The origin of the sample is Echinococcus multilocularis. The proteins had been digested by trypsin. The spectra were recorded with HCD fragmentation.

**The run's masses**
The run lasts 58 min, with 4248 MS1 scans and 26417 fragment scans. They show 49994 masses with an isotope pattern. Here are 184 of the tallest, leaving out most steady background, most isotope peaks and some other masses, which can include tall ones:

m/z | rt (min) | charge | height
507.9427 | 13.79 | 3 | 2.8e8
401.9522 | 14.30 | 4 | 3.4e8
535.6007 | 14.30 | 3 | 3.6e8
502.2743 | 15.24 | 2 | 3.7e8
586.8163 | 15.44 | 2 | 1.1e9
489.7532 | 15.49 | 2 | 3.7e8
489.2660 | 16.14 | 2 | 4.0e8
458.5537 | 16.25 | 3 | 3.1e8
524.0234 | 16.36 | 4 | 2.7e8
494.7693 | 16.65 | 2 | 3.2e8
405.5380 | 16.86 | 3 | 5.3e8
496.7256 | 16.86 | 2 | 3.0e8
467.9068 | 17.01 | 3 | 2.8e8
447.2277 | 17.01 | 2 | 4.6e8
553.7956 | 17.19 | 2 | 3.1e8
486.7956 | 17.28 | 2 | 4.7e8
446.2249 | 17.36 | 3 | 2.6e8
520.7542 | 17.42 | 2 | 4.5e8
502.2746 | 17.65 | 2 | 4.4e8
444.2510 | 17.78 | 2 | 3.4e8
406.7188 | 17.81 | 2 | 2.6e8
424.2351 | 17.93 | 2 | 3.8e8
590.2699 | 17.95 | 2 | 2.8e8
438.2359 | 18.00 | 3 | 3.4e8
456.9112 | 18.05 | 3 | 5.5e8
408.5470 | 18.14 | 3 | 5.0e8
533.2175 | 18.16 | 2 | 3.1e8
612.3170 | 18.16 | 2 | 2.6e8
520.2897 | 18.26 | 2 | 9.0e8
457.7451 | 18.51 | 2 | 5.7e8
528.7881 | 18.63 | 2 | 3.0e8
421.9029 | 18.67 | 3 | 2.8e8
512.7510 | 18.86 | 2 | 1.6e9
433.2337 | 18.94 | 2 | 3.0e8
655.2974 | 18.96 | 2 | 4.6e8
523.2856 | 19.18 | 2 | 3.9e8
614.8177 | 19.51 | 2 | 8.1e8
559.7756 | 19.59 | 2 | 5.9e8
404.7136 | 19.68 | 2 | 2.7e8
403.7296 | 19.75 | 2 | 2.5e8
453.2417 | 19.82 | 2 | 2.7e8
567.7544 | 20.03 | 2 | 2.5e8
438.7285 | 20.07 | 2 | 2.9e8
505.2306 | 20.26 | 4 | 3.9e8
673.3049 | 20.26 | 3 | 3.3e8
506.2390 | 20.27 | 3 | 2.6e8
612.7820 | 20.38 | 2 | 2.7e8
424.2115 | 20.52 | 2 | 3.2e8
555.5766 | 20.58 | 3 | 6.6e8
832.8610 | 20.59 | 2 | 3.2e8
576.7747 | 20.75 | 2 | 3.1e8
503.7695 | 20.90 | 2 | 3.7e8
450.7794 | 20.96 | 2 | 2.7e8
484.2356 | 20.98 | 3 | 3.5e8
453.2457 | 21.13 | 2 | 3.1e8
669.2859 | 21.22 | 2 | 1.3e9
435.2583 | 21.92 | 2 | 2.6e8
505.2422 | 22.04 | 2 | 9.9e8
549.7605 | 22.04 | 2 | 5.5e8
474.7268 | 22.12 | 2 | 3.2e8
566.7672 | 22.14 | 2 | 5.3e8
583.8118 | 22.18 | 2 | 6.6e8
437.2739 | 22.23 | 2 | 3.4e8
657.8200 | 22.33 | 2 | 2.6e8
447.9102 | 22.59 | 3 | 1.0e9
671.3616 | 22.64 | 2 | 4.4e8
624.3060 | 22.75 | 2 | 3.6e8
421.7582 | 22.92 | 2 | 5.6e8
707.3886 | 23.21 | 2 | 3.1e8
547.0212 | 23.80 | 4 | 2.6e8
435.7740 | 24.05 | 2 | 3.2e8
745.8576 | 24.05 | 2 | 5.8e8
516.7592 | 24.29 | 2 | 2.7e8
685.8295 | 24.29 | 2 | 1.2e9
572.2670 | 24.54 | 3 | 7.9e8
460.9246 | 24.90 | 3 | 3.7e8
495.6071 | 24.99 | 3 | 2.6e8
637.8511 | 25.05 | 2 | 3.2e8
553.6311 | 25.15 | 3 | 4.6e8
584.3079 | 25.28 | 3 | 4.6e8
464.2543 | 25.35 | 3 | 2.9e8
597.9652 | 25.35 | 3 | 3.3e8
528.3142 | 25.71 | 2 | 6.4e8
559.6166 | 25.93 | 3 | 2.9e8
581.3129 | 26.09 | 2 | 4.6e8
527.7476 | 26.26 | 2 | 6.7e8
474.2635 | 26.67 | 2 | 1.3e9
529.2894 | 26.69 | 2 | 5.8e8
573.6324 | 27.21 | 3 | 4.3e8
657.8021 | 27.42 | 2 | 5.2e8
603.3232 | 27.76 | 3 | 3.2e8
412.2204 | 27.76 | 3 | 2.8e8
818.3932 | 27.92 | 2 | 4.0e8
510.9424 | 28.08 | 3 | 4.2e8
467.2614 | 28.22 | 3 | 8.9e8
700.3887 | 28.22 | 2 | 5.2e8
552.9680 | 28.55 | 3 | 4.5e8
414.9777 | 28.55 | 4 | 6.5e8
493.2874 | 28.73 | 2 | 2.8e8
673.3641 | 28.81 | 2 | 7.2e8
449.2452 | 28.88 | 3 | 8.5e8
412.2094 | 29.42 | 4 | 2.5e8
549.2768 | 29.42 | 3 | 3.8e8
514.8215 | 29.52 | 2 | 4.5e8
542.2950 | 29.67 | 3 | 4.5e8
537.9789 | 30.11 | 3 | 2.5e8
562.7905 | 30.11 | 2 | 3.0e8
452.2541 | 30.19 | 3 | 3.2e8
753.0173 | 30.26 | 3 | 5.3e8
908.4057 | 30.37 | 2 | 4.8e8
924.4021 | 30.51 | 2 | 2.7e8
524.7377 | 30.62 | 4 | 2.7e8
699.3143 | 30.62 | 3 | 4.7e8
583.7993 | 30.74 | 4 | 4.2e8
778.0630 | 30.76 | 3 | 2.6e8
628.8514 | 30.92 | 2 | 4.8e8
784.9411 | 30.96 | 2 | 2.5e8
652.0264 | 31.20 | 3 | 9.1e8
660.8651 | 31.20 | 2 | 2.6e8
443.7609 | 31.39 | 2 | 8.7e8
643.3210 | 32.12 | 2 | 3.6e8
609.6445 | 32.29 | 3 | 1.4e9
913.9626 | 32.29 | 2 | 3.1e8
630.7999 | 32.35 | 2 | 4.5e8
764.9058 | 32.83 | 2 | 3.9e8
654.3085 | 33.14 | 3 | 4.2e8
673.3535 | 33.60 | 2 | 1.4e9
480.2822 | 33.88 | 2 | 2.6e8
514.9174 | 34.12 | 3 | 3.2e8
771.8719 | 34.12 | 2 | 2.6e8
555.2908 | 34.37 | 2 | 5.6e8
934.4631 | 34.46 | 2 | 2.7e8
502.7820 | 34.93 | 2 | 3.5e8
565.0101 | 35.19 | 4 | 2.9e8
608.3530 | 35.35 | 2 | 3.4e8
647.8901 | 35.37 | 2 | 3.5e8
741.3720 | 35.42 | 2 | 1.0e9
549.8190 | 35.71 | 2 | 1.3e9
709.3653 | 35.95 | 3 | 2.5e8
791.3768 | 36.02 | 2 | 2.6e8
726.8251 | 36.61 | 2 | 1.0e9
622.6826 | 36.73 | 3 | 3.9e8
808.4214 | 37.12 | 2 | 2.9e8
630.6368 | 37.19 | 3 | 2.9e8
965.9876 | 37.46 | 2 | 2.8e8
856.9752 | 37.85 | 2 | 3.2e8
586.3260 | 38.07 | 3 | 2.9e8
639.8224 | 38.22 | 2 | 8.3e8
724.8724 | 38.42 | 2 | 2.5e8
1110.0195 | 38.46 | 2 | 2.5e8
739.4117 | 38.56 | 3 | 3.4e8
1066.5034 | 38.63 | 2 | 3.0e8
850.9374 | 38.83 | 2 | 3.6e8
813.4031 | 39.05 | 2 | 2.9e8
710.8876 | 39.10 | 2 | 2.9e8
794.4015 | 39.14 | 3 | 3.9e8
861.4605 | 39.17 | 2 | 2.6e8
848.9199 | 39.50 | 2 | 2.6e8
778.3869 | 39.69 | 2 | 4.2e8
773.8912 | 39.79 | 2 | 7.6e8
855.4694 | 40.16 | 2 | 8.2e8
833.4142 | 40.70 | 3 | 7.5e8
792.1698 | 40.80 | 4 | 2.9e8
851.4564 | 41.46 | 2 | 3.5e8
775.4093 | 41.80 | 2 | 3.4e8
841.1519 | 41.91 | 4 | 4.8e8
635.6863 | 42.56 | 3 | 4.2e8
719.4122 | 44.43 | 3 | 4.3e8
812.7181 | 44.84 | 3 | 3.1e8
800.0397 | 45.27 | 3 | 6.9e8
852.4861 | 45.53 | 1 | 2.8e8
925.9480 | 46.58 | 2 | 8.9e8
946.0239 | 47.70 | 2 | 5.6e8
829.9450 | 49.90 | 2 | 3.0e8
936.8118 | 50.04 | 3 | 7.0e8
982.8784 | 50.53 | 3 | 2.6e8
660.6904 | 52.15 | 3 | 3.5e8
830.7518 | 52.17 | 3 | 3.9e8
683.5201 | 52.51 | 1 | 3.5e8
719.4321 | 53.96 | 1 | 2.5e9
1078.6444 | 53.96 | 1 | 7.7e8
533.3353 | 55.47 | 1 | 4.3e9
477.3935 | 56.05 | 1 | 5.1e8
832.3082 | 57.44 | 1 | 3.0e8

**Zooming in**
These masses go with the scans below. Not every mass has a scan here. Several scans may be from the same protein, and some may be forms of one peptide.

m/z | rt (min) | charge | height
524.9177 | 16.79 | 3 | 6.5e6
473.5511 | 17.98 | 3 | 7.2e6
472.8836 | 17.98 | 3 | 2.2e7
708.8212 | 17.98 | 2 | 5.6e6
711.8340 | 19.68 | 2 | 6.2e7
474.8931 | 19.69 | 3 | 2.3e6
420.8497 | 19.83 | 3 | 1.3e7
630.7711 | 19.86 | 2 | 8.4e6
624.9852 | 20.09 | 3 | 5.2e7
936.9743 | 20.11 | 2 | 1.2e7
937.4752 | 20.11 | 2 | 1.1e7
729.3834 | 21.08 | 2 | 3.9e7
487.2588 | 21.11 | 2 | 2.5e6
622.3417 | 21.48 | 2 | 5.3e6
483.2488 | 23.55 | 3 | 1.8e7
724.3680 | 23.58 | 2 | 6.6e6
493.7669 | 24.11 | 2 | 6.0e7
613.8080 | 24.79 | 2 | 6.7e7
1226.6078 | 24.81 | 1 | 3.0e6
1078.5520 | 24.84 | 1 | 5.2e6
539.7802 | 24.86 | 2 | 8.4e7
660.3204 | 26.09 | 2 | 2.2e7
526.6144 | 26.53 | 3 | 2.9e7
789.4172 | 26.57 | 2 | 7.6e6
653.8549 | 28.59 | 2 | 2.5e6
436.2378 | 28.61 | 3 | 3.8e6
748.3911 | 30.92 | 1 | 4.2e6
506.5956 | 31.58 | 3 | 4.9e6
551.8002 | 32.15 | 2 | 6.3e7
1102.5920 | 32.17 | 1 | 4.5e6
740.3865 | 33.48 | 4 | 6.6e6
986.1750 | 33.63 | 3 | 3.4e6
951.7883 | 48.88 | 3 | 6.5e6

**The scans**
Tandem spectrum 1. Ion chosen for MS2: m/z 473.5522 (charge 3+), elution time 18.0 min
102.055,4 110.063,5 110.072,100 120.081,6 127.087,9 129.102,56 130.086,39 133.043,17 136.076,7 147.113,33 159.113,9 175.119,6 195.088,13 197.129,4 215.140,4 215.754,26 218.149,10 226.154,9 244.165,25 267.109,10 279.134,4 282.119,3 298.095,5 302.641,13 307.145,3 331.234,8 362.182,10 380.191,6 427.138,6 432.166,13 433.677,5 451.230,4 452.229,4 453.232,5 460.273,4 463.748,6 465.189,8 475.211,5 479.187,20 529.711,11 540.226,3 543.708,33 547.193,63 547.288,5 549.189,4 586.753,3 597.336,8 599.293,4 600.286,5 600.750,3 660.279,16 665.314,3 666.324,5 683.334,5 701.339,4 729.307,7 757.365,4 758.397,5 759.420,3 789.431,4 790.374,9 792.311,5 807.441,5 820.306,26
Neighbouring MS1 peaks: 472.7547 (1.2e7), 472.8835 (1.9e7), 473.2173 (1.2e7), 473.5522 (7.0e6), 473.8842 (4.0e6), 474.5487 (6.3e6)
Proposed peptide: RC[Carbamidomethyl]DDLC[Carbamidomethyl]HELAK with an M+2 precursor (99%)
From: Lamin (EmuJ_000973400, A0A068YFE8)
Annotation:
  110.072 immonium H
  547.193 b4
  129.102 y1-18
  130.086 y1-17
  543.708 b8^2+
  147.113 y1
  820.306 b6
  479.187 b7^2+
  133.043 immonium C(cam)
  660.279 b5
  432.166 b3
  218.149 y2
  362.182 internal HEL-18
  267.109 internal HE
  597.336 y5
  331.234 y3
  427.138 internal C[Carbamidomethyl]HE
  380.191 internal HEL
  792.311 a6
  298.095 internal C[Carbamidomethyl]H
  460.273 y4
  757.365 y6
  451.230 internal HELA
  102.055 immonium E
  540.226 internal LC[Carbamidomethyl]HE

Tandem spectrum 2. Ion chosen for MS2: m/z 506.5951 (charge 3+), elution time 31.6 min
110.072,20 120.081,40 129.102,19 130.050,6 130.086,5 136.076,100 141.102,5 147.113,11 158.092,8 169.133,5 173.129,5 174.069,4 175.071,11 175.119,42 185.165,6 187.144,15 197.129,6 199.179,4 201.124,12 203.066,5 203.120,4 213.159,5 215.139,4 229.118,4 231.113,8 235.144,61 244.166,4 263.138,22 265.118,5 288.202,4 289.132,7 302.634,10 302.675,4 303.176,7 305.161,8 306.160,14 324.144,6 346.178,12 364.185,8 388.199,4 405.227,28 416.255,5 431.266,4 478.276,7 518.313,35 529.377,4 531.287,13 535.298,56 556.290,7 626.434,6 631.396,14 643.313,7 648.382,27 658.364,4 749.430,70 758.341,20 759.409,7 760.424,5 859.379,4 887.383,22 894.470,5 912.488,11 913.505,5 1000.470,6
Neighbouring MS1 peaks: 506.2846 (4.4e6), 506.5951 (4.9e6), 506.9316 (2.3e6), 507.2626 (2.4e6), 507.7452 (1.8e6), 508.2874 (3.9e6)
Proposed peptide: DSGRLNDELLVMR (99%)
From: Lamin (EmuJ_000973400, A0A068YFE8)
Annotation:
  175.119 y1
  518.313 y4
  405.227 y3
  887.383 b8
  758.341 b7
  306.160 y2
  631.396 y5
  175.071 a2
  158.092 y1-17
  643.313 b6
  289.132 y2-17
  1000.470 b9
  203.066 b2
  203.120 y3^2+
  388.199 y3-17
  658.364 y11^2+
Looks chimeric with: VYTIGGVFR (2+), giving b2 263.138, b3 364.185, y4 478.276, y5 535.298, y6 648.382, y7 749.430, y8 912.488

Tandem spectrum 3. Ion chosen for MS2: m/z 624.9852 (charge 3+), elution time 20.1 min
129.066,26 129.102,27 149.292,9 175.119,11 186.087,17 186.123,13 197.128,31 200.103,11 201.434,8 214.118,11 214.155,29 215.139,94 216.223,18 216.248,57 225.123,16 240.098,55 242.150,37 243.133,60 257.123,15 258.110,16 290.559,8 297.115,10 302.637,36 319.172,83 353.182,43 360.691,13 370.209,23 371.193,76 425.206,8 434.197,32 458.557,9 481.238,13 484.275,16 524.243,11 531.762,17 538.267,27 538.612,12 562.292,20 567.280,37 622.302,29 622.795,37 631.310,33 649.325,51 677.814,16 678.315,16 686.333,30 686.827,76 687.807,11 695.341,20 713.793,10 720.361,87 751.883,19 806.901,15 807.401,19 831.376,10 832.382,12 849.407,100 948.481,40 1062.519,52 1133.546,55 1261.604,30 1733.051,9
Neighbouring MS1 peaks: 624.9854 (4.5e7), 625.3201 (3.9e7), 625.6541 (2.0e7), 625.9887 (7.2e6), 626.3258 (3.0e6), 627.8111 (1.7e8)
Proposed peptide: LEQLQQANVEASKDSGR (99%)
From: Lamin (EmuJ_000973400, A0A068YFE8)
Annotation:
  849.407 y8
  215.139 a2
  720.361 y7
  319.172 y3
  371.193 b3
  686.827 y13-17^2+
  243.133 b2
  240.098 internal EQ-18
  1133.546 y11
  1062.519 y10
  649.325 y6
  353.182 b3-18
  948.481 y9
  242.150 internal QL
  567.280 y11^2+
  622.795 y12-17^2+
  631.310 y12^2+
  434.197 y4
  686.333 y13-18^2+
  1261.604 y12
  622.302 y12-18^2+
  214.155 internal QL-28
  370.209 internal QLQ
  562.292 y5
  695.341 y13^2+
  751.883 y14^2+
  807.401 y15-17^2+
  186.087 internal AN
  531.762 y10^2+
  484.275 b4
  258.110 internal EQ
  225.123 b2-18
  806.901 y15-18^2+
  257.123 internal QQ
  186.123 internal NV-28
  360.691 y7^2+
  832.382 y8-17
  175.119 y1
  200.103 internal QA
  214.118 internal NV
  425.206 y8^2+

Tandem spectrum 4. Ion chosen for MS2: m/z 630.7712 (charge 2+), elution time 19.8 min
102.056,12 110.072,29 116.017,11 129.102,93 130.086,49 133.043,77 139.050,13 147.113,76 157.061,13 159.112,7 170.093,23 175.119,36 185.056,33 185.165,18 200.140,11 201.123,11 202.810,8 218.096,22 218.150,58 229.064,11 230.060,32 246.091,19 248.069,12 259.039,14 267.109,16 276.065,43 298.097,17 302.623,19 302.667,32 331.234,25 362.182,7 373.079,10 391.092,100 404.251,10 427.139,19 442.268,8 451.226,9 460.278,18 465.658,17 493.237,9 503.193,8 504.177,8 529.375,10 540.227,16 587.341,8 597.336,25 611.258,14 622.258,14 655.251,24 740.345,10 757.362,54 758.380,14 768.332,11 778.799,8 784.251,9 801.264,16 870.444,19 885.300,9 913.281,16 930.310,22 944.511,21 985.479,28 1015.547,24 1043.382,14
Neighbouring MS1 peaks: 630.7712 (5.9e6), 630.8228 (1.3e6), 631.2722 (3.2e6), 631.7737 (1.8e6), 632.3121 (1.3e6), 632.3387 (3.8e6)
Proposed peptide: C[Carbamidomethyl]DDLC[Carbamidomethyl]HELAK (99%)
From: Lamin (EmuJ_000973400, A0A068YFE8)
Annotation:
  391.092 b3
  129.102 y1-18
  133.043 a1
  147.113 y1
  218.150 y2
  757.362 y6
  130.086 y1-17
  276.065 b2
  110.072 immonium H
  985.479 y8
  597.336 y5
  331.234 y3
  930.310 b7
  427.139 internal C[Carbamidomethyl]HE
  870.444 y7
  460.278 y4
  465.658 b7^2+
  298.097 internal C[Carbamidomethyl]H
  540.227 internal LC[Carbamidomethyl]HE
  267.109 internal HE
  801.264 b6
  1043.382 b8
  622.258 parent-17^2+
  102.056 immonium E
  248.069 a2
  200.140 y2-18
  201.123 y2-17
  373.079 b3-18
  740.345 y6-17
  493.237 y8^2+
  451.226 internal HELA
  504.177 b4
  442.268 y4-18

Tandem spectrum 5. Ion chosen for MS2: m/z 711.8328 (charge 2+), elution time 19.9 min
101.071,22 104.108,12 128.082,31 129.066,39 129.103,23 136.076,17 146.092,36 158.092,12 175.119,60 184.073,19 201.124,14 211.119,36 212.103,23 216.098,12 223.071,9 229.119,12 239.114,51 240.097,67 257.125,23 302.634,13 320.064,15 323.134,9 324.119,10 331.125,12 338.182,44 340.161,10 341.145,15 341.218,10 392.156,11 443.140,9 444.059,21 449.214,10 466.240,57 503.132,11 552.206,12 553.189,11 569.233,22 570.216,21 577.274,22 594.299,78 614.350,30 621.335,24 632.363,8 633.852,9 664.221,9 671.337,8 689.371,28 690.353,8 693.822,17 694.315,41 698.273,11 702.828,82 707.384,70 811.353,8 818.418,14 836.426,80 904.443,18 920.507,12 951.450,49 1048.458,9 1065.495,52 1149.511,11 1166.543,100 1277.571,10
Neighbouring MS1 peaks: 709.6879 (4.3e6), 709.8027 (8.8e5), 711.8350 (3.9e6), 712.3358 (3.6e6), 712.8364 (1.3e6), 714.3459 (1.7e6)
Proposed peptide: QQTNDELQQYR (99%)
From: Lamin (EmuJ_000973400, A0A068YFE8)
Annotation:
  1166.543 y9
  702.828 parent-18^2+
  836.426 y6
  594.299 y4
  707.384 y5
  240.097 b2-17
  175.119 y1
  466.240 y3
  1065.495 y8
  239.114 b2-18
  951.450 y7
  338.182 y2
  257.125 b2
  569.233 b5-18
  577.274 y4-17
  101.071 a1
  570.216 b5-17
  136.076 immonium Y
  341.145 b3-17
  818.418 y6-18
  158.092 y1-17
  216.098 internal TN
  331.125 internal TND
  698.273 b6-18
  1149.511 y9-17
  449.214 y3-17
  1277.571 y10-17
  340.161 b3-18
  690.353 y5-17
  811.353 b7-18

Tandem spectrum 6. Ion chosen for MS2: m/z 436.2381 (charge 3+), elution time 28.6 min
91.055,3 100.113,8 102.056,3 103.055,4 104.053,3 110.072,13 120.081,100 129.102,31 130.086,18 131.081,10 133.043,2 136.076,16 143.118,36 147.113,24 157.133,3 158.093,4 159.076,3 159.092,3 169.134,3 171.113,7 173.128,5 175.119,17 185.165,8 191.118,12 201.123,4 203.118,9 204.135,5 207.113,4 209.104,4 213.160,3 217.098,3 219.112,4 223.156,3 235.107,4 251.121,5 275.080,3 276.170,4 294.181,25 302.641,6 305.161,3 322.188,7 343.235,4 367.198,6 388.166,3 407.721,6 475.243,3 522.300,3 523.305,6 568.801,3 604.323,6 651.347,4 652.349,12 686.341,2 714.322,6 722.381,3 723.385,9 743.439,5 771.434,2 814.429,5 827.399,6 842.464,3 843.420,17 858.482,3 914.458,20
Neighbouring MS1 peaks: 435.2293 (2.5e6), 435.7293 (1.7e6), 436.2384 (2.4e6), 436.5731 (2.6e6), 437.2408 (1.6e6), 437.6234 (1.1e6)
Proposed peptide: VASLREELDFK (99%)
From: Lamin (EmuJ_000973400, A0A068YFE8)
Annotation:
  120.081 immonium F
  143.118 a2
  129.102 y1-18
  294.181 y2
  147.113 y1
  130.086 y1-17
  171.113 b2
  604.323 y10^2+
  276.170 y2-18
  568.801 y9^2+
  102.056 immonium E

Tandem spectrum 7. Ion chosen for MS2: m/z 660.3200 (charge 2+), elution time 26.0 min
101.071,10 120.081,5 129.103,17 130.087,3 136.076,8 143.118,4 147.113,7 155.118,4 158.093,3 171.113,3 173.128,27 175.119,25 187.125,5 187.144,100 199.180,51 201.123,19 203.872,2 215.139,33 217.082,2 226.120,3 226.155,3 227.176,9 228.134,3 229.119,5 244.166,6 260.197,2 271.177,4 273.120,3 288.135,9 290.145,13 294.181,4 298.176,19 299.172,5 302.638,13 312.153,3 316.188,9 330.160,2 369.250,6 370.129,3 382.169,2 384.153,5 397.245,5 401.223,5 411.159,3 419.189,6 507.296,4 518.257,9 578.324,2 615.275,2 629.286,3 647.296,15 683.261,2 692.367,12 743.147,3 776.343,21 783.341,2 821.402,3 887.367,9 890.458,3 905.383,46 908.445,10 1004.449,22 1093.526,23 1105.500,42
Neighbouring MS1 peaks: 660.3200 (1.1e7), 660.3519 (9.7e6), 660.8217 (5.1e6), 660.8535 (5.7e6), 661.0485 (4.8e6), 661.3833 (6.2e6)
Proposed peptide: TLTVEEEVEDR (99%)
From: Lamin (EmuJ_000973400, A0A068YFE8)
Annotation:
  187.144 a2
  905.383 y7
  1105.500 y9
  215.139 b2
  173.128 internal TV-28
  175.119 y1
  1004.449 y8
  776.343 y6
  201.123 internal TV
  298.176 b3-18
  647.296 y5
  290.145 y2
  316.188 b3
  887.367 y7-18
  518.257 y4
  419.189 y3
  229.119 internal VE
  397.245 b4-18
  273.120 y2-17
  629.286 y5-18
  158.093 y1-17

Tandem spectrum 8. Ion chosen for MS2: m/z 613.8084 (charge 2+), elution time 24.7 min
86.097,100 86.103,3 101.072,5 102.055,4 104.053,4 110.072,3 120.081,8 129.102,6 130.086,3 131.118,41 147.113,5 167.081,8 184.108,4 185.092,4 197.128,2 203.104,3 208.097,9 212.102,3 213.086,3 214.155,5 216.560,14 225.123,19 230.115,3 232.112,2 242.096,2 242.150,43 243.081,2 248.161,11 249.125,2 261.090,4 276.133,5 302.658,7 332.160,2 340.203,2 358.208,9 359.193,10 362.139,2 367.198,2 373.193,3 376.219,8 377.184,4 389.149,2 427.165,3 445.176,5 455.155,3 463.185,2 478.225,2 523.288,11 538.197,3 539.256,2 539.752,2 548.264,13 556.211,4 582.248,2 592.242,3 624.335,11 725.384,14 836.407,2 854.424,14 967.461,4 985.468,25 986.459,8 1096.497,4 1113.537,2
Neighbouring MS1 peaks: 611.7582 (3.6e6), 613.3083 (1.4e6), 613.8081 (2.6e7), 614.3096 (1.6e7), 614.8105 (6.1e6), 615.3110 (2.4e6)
Proposed peptide: IQMETTFQTK (99%)
From: Lamin (EmuJ_000973400, A0A068YFE8)
Annotation:
  86.097 immonium L/I
  242.150 b2
  985.468 y8
  225.123 b2-17
  854.424 y7
  725.384 y6
  548.264 y9-18^2+
  624.335 y5
  248.161 y2
  523.288 y4
  359.193 y3-17
  358.208 y3-18
  376.219 y3
  120.081 immonium F
  129.102 y1-18
  276.133 internal FQ
  214.155 a2
  147.113 y1
  101.072 immonium Q
  377.184 internal TFQ
  1096.497 y9-17
  102.055 immonium E
  104.053 immonium M
  185.092 internal TT-18
  261.090 internal ME
  967.461 y8-18
  130.086 y1-17
  230.115 internal QT
  212.102 internal QT-18
  203.104 internal TT
  373.193 b3
  249.125 internal TF
  362.139 internal MET
  389.149 internal QME
  243.081 internal ME-18
  1113.537 y9
  836.407 y7-18
  463.185 internal METT

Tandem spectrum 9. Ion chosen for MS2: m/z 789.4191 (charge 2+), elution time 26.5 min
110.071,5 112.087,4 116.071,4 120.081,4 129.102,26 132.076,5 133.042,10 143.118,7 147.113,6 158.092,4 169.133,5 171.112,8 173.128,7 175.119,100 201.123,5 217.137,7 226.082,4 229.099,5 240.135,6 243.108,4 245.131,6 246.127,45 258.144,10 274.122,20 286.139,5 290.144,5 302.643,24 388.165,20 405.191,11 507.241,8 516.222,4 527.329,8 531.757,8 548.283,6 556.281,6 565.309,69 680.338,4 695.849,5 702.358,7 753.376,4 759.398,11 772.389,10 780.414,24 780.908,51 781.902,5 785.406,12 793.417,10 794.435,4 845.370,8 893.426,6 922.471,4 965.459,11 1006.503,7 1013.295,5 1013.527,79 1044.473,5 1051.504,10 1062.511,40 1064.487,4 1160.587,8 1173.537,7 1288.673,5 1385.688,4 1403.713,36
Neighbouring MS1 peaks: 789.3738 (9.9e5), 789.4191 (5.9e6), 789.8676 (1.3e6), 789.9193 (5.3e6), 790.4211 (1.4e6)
Proposed peptide: VASLREELDFKDR (99%)
From: Lamin (EmuJ_000973400, A0A068YFE8)
Annotation:
  175.119 y1
  1013.527 b9
  565.309 y4
  780.908 parent-17^2+
  1403.713 b12
  780.414 parent-18^2+
  785.406 b7
  258.144 b3
  793.417 y6
  1051.504 y8
  527.329 b5
  171.112 b2
  1160.587 b10
  143.118 a2
  702.358 b12^2+
  173.128 internal SL-28
  548.283 y4-17
  240.135 b3-18
  201.123 internal SL
  290.144 y2
  695.849 y11-17^2+
  1288.673 b11
  112.087 immonium R-17
  922.471 y7
  120.081 immonium F
  680.338 y5
  1385.688 b12-18
  158.092 y1-17

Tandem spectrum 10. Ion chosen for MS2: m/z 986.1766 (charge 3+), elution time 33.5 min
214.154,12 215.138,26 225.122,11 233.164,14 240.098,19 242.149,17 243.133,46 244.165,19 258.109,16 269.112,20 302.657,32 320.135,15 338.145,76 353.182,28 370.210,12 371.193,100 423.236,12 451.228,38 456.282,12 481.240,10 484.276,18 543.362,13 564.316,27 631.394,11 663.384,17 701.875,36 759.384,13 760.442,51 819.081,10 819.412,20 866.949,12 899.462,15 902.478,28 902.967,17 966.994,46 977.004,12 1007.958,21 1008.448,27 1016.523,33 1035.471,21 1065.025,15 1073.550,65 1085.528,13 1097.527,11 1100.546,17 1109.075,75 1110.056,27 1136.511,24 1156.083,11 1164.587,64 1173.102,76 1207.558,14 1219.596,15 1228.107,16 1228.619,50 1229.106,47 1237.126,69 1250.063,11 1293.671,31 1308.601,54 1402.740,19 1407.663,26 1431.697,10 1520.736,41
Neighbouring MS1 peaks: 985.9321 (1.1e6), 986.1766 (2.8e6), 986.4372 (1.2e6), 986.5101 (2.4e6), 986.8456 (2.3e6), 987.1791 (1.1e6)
Against scan 3, the neutral mass is about 1083.57 Da heavier. Shared peaks include that scan's b2, b3 and b4. Shifted by that mass, divided by the ion's charge: that scan's y3 to 1402.740 (y12 here), y7^2+ to 902.478 (y16^2+ here), y8^2+ to 966.994 (y17^2+ here), y10^2+ to 1073.550 (y19^2+ here), y11^2+ to 1109.075 (y20^2+ here).
Proposed peptide: LEQLQQANVEASKDSGRLNDELLVMR (99%)
From: Lamin (EmuJ_000973400, A0A068YFE8)
Annotation:
  371.193 b3
  1173.102 y21^2+
  1109.075 y20^2+
  1237.126 y22^2+
  1073.550 y19^2+
  1164.587 y21-17^2+
  760.442 y6
  1228.619 y22-17^2+
  243.133 b2
  966.994 y17^2+
  701.875 y12^2+
  1016.523 y18^2+
  1293.671 y23^2+
  353.182 b3-18
  902.478 y16^2+
  215.138 a2
  240.098 internal EQ-18
  1402.740 y12
  484.276 b4
  242.149 internal QL
  1100.546 y20-17^2+
  1228.107 y22-18^2+
  258.109 internal EQ
  1065.025 y19-17^2+
  759.384 y13^2+
  456.282 a4
  370.210 internal QLQ
  214.154 internal QL-28
  866.949 y15^2+
  225.122 b2-18
  631.394 y5

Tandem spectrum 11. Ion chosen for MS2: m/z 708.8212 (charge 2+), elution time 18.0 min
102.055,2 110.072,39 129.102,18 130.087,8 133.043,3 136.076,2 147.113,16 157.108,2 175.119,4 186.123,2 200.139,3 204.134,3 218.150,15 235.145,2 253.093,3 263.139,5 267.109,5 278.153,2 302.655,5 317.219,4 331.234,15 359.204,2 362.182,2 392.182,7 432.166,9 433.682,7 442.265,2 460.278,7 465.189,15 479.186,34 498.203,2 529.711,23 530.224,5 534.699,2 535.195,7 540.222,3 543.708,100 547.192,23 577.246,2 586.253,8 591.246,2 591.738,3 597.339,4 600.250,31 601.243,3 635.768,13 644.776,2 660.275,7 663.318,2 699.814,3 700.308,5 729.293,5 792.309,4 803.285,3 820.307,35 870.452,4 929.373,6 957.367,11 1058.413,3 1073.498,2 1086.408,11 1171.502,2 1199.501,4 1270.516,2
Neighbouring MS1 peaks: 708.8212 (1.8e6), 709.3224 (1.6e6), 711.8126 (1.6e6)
Relative to scan 4, this peptide measures about 156.10 Da heavier. Shared peaks include scan 4's y1, y2, y3, y4, y5 and y7. Shifted by that mass: that scan's b2 to 432.166 (b3 here), b3 to 547.192 (b4 here), b4 to 660.275 (b5 here), b6 to 957.367 (b7 here), b7 to 1086.408 (b8 here).
Proposed peptide: RC[Carbamidomethyl]DDLC[Carbamidomethyl]HELAK (99%)
From: Lamin (EmuJ_000973400, A0A068YFE8)
Annotation:
  543.708 b8^2+
  110.072 immonium H
  820.307 b6
  479.186 b7^2+
  600.250 b9^2+
  547.192 b4
  129.102 y1-18
  147.113 y1
  331.234 y3
  218.150 y2
  635.768 b10^2+
  1086.408 b8
  957.367 b7
  432.166 b3
  130.087 y1-17
  460.278 y4
  660.275 b5
  535.195 b8-17^2+
  929.373 a7
  700.308 parent-17^2+
  267.109 internal HE
  870.452 y7
  792.309 a6
  1199.501 b9
  597.339 y5
  1058.413 a8
  699.814 parent-18^2+
  200.139 y2-18
  133.043 immonium C(cam)
  803.285 b6-17
  591.738 b9-17^2+
  540.222 internal LC[Carbamidomethyl]HE
  442.265 y4-18
  591.246 b9-18^2+
  102.055 immonium E
  534.699 b8-18^2+
  1171.502 a9

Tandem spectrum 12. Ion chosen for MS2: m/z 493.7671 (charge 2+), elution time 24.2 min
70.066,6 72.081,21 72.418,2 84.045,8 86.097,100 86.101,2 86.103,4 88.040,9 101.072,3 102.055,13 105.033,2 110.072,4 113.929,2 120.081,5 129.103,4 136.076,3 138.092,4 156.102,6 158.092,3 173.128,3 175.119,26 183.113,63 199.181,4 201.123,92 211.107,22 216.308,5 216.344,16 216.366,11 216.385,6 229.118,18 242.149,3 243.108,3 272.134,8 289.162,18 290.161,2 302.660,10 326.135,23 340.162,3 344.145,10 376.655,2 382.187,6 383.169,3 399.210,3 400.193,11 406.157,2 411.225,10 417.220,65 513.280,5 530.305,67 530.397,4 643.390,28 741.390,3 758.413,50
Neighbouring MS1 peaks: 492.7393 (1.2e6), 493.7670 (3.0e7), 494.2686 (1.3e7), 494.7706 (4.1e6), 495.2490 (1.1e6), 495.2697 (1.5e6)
Proposed peptide: EVDLLQNR (99%)
From: Lamin (EmuJ_000973400, A0A068YFE8)
Annotation:
  86.097 immonium L/I
  201.123 a2
  530.305 y4
  417.220 y3
  758.413 y6
  643.390 y5
  175.119 y1
  326.135 b3-18
  211.107 b2-18
  72.081 immonium V
  289.162 y2
  229.118 b2
  102.055 a1
  400.193 y3-17
  344.145 b3
  88.040 immonium D
  272.134 y2-17
  84.045 immonium E-18
  513.280 y4-17
  399.210 y3-18
  741.390 y6-17
  158.092 y1-17
  243.108 internal QN
  101.072 immonium Q
  242.149 internal LQ

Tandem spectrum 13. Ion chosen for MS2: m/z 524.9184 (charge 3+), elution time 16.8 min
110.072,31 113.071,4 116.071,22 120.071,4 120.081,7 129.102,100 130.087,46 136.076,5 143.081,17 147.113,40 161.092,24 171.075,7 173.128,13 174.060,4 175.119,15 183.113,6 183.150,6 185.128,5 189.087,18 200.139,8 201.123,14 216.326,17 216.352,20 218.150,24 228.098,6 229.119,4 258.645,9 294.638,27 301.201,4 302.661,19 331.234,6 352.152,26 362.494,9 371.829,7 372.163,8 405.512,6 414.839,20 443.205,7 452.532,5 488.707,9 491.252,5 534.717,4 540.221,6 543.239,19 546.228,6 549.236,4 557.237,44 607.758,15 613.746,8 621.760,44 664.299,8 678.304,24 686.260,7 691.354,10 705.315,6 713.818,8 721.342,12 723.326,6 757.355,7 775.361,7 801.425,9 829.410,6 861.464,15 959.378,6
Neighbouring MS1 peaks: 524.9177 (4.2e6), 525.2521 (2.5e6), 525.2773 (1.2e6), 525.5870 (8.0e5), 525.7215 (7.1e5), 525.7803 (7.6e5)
Against scan 11, the neutral mass is about 156.11 Da heavier. The peaks in common include scan 11's y1, y2 and y3. Shifted by that mass, divided by the ion's charge: that scan's b7^2+ to 557.237 (b8^2+ here), b8^2+ to 621.760 (b9^2+ here), b9^2+ to 678.304 (b10^2+ here), b10^2+ to 713.818 (b11^2+ here).
Proposed peptide: RRC[Carbamidomethyl]DDLC[Carbamidomethyl]HELAK (99%)
From: Lamin (EmuJ_000973400, A0A068YFE8)
Annotation:
  129.102 y1-18
  130.087 y1-17
  621.760 b9^2+
  557.237 b8^2+
  147.113 y1
  110.072 immonium H
  294.638 b4^2+
  352.152 b5^2+
  678.304 b10^2+
  218.150 y2
  201.123 y2-17
  488.707 b7^2+
  713.818 b11^2+
  200.139 y2-18
  686.260 b5-17
  331.234 y3
  959.378 b7-17
  540.221 internal LC[Carbamidomethyl]HE
  185.128 internal LA
  229.119 internal DL

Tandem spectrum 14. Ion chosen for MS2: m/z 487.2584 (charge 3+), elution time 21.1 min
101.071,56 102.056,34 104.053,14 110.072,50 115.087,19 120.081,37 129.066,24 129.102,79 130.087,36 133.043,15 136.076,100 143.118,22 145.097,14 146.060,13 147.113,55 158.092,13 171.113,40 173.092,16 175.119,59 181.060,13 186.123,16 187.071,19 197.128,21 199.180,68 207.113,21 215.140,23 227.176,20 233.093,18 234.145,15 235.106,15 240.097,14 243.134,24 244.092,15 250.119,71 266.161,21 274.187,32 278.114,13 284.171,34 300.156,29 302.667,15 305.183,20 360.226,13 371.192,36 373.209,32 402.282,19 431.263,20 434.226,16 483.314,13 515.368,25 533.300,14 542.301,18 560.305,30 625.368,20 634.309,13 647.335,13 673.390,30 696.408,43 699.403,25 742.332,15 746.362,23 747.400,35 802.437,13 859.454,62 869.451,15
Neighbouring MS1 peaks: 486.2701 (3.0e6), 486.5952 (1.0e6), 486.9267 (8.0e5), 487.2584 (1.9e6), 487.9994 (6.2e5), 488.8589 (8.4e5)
Proposed peptide: LEQLQQANVEASK with an M+2 precursor (85%) / another sequence or form (15%)
From: Lamin (EmuJ_000973400, A0A068YFE8)
Annotation:
  129.102 y1-18
  101.071 immonium Q
  147.113 y1
  371.192 b3
  130.087 y1-17
  102.056 immonium E
  243.134 b2
  215.140 a2
  305.183 y3
  434.226 y4
  234.145 y2
  533.300 y5
  647.335 y6

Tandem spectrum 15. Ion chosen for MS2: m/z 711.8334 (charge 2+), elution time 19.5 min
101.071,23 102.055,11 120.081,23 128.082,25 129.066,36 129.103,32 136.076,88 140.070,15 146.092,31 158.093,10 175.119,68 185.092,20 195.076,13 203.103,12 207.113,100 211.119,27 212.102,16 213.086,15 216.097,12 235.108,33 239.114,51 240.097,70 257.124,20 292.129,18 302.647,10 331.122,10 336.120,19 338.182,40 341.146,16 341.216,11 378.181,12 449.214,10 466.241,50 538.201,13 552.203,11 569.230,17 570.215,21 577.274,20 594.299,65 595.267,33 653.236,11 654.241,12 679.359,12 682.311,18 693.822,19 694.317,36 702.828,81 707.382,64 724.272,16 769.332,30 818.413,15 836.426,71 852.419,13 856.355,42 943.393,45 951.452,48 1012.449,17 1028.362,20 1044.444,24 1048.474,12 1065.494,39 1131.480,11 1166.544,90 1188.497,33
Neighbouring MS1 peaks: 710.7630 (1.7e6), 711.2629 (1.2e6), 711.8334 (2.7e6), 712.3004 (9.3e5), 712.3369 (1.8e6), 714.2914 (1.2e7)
Same precursor as scan 5 and at about the same time. Recurring here: that scan's y2, y3, y4, y5, y6, y7, y8 and y9.
Proposed peptide: QQTNDELQQYR (99%)
From: Lamin (EmuJ_000973400, A0A068YFE8)
Annotation:
  1166.544 y9
  136.076 immonium Y
  702.828 parent-18^2+
  836.426 y6
  240.097 b2-17
  175.119 y1
  594.299 y4
  707.382 y5
  239.114 b2-18
  466.241 y3
  951.452 y7
  338.182 y2
  1065.494 y8
  101.071 a1
  570.215 b5-17
  257.124 b2
  577.274 y4-17
  292.129 internal QY
  569.230 b5-18
  341.146 b3-17
  818.413 y6-18
  1048.474 y8-17
  216.097 internal TN
  102.055 immonium E
  158.093 y1-17
  449.214 y3-17
  331.122 internal TND

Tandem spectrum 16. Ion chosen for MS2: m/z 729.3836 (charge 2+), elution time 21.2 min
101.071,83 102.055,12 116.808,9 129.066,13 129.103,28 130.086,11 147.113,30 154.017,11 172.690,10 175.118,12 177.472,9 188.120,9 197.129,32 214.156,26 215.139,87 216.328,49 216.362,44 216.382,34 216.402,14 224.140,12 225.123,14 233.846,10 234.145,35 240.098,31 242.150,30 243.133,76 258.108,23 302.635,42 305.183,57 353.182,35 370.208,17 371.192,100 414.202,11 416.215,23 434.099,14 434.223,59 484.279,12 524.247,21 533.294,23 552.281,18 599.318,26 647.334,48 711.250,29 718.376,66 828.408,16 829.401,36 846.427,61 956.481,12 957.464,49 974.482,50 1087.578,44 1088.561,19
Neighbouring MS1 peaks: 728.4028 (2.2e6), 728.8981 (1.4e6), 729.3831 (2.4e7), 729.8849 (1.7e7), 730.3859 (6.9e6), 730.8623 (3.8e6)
Relative to scan 3, this peptide measures about 415.18 Da lighter. The peaks in common include that scan's b2, b3 and b4. Moved by the same mass: scan 3's y5 to 147.113 (y1 here), y6 to 234.145 (y2 here), y7 to 305.183 (y3 here), y8 to 434.223 (y4 here), y9 to 533.294 (y5 here).
Proposed peptide: LEQLQQANVEASK (98%)
From: Lamin (EmuJ_000973400, A0A068YFE8)
Annotation:
  371.192 b3
  215.139 a2
  101.071 immonium Q
  243.133 b2
  718.376 y7
  846.427 y8
  434.223 y4
  305.183 y3
  974.482 y9
  957.464 y9-17
  647.334 y6
  1087.578 y10
  829.401 y8-17
  234.145 y2
  353.182 b3-18
  240.098 internal EQ-18
  242.150 internal QL
  147.113 y1
  129.103 y1-18
  599.318 y11-18^2+
  214.156 internal QL-28
  258.108 internal EQ
  533.294 y5
  416.215 y4-18
  370.208 internal QLQ
  828.408 y8-18
  225.123 b2-18
  484.279 b4
  956.481 y9-18
  102.055 immonium E
  414.202 internal ANVE
  130.086 y1-17

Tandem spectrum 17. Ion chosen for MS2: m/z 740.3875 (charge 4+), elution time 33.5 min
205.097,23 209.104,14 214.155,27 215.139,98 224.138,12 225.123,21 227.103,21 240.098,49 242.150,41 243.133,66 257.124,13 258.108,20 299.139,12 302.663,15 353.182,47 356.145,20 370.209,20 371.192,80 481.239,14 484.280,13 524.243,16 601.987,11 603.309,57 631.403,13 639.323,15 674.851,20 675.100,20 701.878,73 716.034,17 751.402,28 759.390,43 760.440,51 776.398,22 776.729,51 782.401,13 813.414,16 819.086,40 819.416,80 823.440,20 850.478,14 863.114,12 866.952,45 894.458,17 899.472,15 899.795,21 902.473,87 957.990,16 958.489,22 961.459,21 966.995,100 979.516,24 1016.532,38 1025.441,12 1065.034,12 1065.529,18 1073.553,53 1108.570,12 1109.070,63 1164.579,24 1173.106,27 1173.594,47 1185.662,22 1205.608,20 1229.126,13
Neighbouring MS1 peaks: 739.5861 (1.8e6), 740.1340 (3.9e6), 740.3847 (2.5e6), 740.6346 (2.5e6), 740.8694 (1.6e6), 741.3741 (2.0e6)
Proposed peptide: LEQLQQANVEASKDSGRLNDELLVMR with an M+2 precursor (98%)
From: Lamin (EmuJ_000973400, A0A068YFE8)
Annotation:
  966.995 y17^2+
  215.139 a2
  902.473 y16^2+
  371.192 b3
  701.878 y12^2+
  243.133 b2
  1109.070 y20^2+
  1073.553 y19^2+
  760.440 y6
  240.098 internal EQ-18
  353.182 b3-18
  866.952 y15^2+
  759.390 y13^2+
  242.150 internal QL
  1016.532 y18^2+
  1173.106 y21^2+
  214.155 internal QL-28
  1164.579 y21-17^2+
  958.489 y17-17^2+
  225.123 b2-18
  370.209 internal QLQ
  823.440 y14^2+
  258.108 internal EQ
  1065.529 y19-17^2+ 13C
  716.034 y19^3+
  957.990 y17-18^2+
  257.124 internal QQ
  631.403 y5
  484.280 b4
  782.401 y21^3+
  1065.034 y19-17^2+
  601.987 y16^3+

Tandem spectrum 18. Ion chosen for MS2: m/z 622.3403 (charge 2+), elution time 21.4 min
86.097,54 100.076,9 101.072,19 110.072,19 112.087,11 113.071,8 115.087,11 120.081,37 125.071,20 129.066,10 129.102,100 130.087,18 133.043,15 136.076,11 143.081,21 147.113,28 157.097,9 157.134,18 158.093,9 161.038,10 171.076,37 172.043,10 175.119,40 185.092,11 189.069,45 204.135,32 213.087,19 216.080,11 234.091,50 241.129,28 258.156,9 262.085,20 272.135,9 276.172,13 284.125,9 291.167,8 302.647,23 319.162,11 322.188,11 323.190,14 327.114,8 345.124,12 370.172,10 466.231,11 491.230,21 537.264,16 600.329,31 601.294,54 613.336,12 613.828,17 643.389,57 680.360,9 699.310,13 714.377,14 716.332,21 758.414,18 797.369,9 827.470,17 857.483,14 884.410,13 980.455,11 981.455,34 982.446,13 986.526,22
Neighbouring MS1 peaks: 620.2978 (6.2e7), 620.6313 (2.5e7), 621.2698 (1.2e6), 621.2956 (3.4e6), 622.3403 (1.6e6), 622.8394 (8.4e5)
Compared with scan 12, the neutral mass is about 257.15 Da heavier. Recurring here: scan 12's y1, y5 and y6. Shifted by that mass: that scan's b3 to 601.294 (b5 here).
Proposed peptide: TREVDLLQNR (99%)
From: Lamin (EmuJ_000973400, A0A068YFE8)
Annotation:
  643.389 y5
  86.097 immonium L/I
  601.294 b5
  175.119 y1
  241.129 b2-17
  986.526 y8
  101.072 immonium Q
  758.414 y6
  613.828 parent-17^2+
  857.483 y7
  714.377 b6
  613.336 parent-18^2+
  112.087 immonium R-17
  370.172 b3-17
  272.135 y2-17
  158.093 y1-17
  258.156 b2

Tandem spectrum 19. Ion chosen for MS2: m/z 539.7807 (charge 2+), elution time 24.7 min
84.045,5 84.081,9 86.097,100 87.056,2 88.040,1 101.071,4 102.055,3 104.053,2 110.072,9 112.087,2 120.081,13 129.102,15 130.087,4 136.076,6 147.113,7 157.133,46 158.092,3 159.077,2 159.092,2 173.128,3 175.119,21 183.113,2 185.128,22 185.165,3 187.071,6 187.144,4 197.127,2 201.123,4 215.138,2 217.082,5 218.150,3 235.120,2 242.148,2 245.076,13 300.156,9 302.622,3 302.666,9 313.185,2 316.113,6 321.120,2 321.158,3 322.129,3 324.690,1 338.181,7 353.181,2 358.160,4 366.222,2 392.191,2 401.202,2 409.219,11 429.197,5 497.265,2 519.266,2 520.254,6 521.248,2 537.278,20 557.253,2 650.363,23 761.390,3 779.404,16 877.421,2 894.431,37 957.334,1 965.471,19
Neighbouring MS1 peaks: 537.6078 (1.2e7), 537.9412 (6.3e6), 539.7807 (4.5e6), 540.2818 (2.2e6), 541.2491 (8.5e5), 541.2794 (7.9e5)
Proposed peptide: LADELQAYR (99%)
From: Lamin (EmuJ_000973400, A0A068YFE8)
Annotation:
  86.097 immonium L/I
  157.133 a2
  894.431 y7
  650.363 y5
  185.128 b2
  175.119 y1
  537.278 y4
  965.471 y8
  779.404 y6
  245.076 internal DE
  409.219 y3
  300.156 b3
  338.181 y2
  520.254 y4-17
  136.076 immonium Y
  316.113 internal ADE
  187.071 internal AD
  429.197 b4
  217.082 internal DE-28
  84.045 immonium E-18
  358.160 internal DEL
  101.071 immonium Q
  761.390 y6-18
  158.092 y1-17
  102.055 immonium E
  321.158 y2-17
  401.202 a4
  242.148 internal LQ
  159.077 internal AD-28
  519.266 y4-18
  392.191 y3-17
  313.185 internal LQA
  112.087 immonium R-17
  88.040 immonium D

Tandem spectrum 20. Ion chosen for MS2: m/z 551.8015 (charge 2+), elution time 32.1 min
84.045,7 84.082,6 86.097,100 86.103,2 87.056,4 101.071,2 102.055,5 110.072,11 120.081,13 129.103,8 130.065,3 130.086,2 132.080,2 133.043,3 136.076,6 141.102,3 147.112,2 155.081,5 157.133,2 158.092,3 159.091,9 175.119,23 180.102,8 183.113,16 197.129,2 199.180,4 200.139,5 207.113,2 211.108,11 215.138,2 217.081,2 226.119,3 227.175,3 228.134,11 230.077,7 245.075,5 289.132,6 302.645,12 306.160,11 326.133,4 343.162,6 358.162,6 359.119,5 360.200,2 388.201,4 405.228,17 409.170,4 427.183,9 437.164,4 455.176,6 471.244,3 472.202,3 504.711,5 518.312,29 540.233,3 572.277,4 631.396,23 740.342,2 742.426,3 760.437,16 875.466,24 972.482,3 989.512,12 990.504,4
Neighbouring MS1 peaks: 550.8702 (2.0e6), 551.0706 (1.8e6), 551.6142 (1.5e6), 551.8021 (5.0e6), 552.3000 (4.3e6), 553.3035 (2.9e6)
Relative to scan 2, the neutral mass is about 415.18 Da lighter. Recurring here: that scan's y1, y2, y3, y4 and y5. Moved by the same mass: scan 2's b6 to 228.134 (b2 here), b7 to 343.162 (b3 here), b8 to 472.202 (b4 here).
Proposed peptide: LNDELLVMR (99%)
From: Lamin (EmuJ_000973400, A0A068YFE8)
Annotation:
  86.097 immonium L/I
  518.312 y4
  875.466 y7
  631.396 y5
  175.119 y1
  405.228 y3
  760.437 y6
  989.512 y8
  228.134 b2
  211.108 b2-17
  306.160 y2
  84.045 immonium E-18
  230.077 internal ND
  289.132 y2-17
  358.162 internal DEL
  455.176 b4-17
  343.162 b3
  200.139 a2
  102.055 immonium E
  359.119 internal NDE
  245.075 internal DE
  326.133 b3-17
  199.180 internal LL-28
  87.056 immonium N
  388.201 y3-17
  227.175 internal LL
  742.426 y6-18
  471.244 internal DELL
  472.202 b4
  158.092 y1-17
  972.482 y8-17
  217.081 internal DE-28

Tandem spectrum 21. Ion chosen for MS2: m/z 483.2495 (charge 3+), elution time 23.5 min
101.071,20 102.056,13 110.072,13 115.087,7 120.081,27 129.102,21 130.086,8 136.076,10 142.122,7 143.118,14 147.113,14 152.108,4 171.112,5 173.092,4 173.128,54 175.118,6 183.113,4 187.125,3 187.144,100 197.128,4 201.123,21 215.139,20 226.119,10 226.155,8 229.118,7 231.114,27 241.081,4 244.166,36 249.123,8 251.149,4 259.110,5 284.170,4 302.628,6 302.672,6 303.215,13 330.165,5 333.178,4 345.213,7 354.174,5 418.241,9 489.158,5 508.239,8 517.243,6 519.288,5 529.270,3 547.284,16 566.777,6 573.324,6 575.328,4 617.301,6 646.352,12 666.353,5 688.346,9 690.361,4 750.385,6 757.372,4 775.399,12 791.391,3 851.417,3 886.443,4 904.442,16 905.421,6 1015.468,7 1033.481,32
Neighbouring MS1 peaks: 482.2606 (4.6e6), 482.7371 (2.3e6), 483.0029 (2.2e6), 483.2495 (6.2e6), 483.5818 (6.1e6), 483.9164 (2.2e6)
Against scan 7, this peptide measures about 128.10 Da heavier. The peaks in common include scan 7's b2. Moved by the same mass: that scan's y1 to 303.215 (y2 here), y2 to 418.241 (y3 here), y3 to 547.284 (y4 here), y4 to 646.352 (y5 here), y5 to 775.399 (y6 here).
Proposed peptide: TLTVEEEVEDRK (99%)
From: Lamin (EmuJ_000973400, A0A068YFE8)
Annotation:
  187.144 a2
  173.128 internal TV-28
  1033.481 y8
  129.102 y1-18
  201.123 internal TV
  215.139 b2
  904.442 y7
  547.284 y4
  147.113 y1
  303.215 y2
  102.056 immonium E
  646.352 y5
  775.399 y6
  418.241 y3
  130.086 y1-17
  508.239 y8-18^2+
  1015.468 y8-18
  229.118 internal VE
  617.301 y10^2+
  517.243 y8^2+
  566.777 y9^2+
  330.165 internal TVE
  183.113 internal TV-18
  152.108 y2^2+
  197.128 b2-18
  529.270 y4-18

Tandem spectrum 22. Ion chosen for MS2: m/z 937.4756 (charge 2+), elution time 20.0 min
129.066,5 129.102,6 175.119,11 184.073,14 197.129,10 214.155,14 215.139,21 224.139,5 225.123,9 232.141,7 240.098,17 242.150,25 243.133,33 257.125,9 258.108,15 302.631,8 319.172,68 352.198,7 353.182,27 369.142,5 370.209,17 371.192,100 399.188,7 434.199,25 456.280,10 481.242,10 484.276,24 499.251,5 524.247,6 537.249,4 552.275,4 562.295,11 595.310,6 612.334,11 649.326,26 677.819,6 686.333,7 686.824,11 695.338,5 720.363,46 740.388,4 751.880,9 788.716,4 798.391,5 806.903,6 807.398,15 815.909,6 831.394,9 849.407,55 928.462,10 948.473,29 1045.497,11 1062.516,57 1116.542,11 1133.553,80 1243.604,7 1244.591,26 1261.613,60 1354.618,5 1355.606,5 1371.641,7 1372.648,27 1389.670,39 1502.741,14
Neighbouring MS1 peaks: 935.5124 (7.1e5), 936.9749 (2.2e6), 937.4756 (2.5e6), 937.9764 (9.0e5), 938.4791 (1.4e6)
Proposed peptide: LEQLQQANVEASKDSGR with an M+1 precursor (99%)
From: Lamin (EmuJ_000973400, A0A068YFE8)
Annotation:
  371.192 b3
  1133.553 y11
  319.172 y3
  1261.613 y12
  1062.516 y10
  849.407 y8
  720.363 y7
  1389.670 y13
  243.133 b2
  948.473 y9
  1372.648 y13-17
  353.182 b3-18
  649.326 y6
  1244.591 y12-17
  434.199 y4
  242.150 internal QL
  484.276 b4
  215.139 a2
  370.209 internal QLQ
  240.098 internal EQ-18
  258.108 internal EQ
  807.398 y15-17^2+
  1502.741 y14
  214.155 internal QL-28
  612.334 b5
  562.295 y5
  175.119 y1
  686.824 y13-17^2+
  1045.497 y10-17
  928.462 parent-17^2+
  456.280 a4
  831.394 y8-18
  257.125 internal QQ
  225.123 b2-18
  751.880 y14^2+
  686.333 y13-18^2+
  1243.604 y12-18
  232.141 y2
  815.909 y15^2+
  595.310 b5-17
  806.903 y15-18^2+
  695.338 y13^2+
  499.251 internal EQLQ
  740.388 b6

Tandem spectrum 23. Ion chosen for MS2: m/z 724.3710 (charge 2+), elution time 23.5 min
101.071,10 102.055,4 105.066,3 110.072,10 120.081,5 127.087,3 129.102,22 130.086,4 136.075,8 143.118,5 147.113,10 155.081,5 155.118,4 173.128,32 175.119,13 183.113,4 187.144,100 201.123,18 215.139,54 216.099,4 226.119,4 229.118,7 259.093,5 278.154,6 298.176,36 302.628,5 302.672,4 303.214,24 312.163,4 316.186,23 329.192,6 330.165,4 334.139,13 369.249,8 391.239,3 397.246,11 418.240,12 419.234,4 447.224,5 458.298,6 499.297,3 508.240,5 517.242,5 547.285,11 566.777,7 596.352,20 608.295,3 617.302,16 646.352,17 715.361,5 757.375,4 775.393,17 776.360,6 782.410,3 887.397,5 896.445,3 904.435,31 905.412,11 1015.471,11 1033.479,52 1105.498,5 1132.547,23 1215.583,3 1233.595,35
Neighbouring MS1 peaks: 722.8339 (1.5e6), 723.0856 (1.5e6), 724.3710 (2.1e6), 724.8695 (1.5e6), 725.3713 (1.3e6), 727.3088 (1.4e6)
Same neutral mass as scan 21, in a different charge state and at about the same time. Recurring here: that scan's y4, y5, y6, y7, y8, y8^2+, y9^2+ and y10^2+.
Proposed peptide: TLTVEEEVEDRK (99%)
From: Lamin (EmuJ_000973400, A0A068YFE8)
Annotation:
  187.144 a2
  215.139 b2
  1033.479 y8
  298.176 b3-18
  1233.595 y10
  173.128 internal TV-28
  904.435 y7
  303.214 y2
  1132.547 y9
  316.186 b3
  129.102 y1-18
  201.123 internal TV
  775.393 y6
  646.352 y5
  617.302 y10^2+
  418.240 y3
  397.246 b4-18
  1015.471 y8-18
  547.285 y4
  147.113 y1
  566.777 y9^2+
  229.118 internal VE
  517.242 y8^2+
  715.361 parent-18^2+
  508.240 y8-18^2+
  259.093 internal EE
  130.086 y1-17
  183.113 internal TV-18
  330.165 internal TVE
  102.055 immonium E
  608.295 y10-18^2+
  1215.583 y10-18

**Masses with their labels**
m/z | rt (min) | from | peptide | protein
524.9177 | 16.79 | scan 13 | RRC[Carbamidomethyl]DDLC[Carbamidomethyl]HELAK | Lamin (A0A068YFE8)
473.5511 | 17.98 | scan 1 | RC[Carbamidomethyl]DDLC[Carbamidomethyl]HELAK with an M+2 precursor | Lamin (A0A068YFE8)
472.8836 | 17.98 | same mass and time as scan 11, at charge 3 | RC[Carbamidomethyl]DDLC[Carbamidomethyl]HELAK | Lamin (A0A068YFE8)
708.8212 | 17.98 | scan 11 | RC[Carbamidomethyl]DDLC[Carbamidomethyl]HELAK | Lamin (A0A068YFE8)
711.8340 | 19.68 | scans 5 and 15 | QQTNDELQQYR | Lamin (A0A068YFE8)
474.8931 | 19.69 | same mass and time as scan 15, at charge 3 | QQTNDELQQYR | Lamin (A0A068YFE8)
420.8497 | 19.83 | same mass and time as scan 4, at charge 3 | C[Carbamidomethyl]DDLC[Carbamidomethyl]HELAK | Lamin (A0A068YFE8)
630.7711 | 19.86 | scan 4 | C[Carbamidomethyl]DDLC[Carbamidomethyl]HELAK | Lamin (A0A068YFE8)
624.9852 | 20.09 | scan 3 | LEQLQQANVEASKDSGR | Lamin (A0A068YFE8)
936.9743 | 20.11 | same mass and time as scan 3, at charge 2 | LEQLQQANVEASKDSGR | Lamin (A0A068YFE8)
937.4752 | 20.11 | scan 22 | LEQLQQANVEASKDSGR with an M+1 precursor | Lamin (A0A068YFE8)
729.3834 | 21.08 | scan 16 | LEQLQQANVEASK | Lamin (A0A068YFE8)
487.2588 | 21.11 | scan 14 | LEQLQQANVEASK with an M+2 precursor | Lamin (A0A068YFE8)
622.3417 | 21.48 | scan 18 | TREVDLLQNR | Lamin (A0A068YFE8)
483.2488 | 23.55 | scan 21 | TLTVEEEVEDRK | Lamin (A0A068YFE8)
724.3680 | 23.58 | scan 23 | TLTVEEEVEDRK | Lamin (A0A068YFE8)
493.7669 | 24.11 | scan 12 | EVDLLQNR | Lamin (A0A068YFE8)
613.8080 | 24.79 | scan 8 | IQMETTFQTK | Lamin (A0A068YFE8)
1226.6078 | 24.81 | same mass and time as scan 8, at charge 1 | IQMETTFQTK | Lamin (A0A068YFE8)
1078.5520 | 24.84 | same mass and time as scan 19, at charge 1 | LADELQAYR | Lamin (A0A068YFE8)
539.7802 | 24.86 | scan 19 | LADELQAYR | Lamin (A0A068YFE8)
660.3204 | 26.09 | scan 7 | TLTVEEEVEDR | Lamin (A0A068YFE8)
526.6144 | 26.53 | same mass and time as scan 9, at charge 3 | VASLREELDFKDR | Lamin (A0A068YFE8)
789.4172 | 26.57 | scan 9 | VASLREELDFKDR | Lamin (A0A068YFE8)
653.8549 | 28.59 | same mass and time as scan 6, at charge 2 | VASLREELDFK | Lamin (A0A068YFE8)
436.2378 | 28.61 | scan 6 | VASLREELDFK | Lamin (A0A068YFE8)
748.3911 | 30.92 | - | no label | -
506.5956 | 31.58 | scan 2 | DSGRLNDELLVMR | Lamin (A0A068YFE8)
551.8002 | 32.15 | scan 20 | LNDELLVMR | Lamin (A0A068YFE8)
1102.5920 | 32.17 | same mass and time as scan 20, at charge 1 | LNDELLVMR | Lamin (A0A068YFE8)
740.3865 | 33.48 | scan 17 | LEQLQQANVEASKDSGRLNDELLVMR with an M+2 precursor | Lamin (A0A068YFE8)
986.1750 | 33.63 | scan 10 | LEQLQQANVEASKDSGRLNDELLVMR | Lamin (A0A068YFE8)
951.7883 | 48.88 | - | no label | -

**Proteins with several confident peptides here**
- Scans 1, 2, 3, 4, 5, 6, 7, 8, 9, 10, 11, 12, 13, 14, 15, 16, 17, 18, 19, 20, 21, 22 and 23: 17 peptides of Lamin (EmuJ_000973400, A0A068YFE8). These scans cover residues 247-259, 272-283, 291-358 and 360-369 of its 659 residues.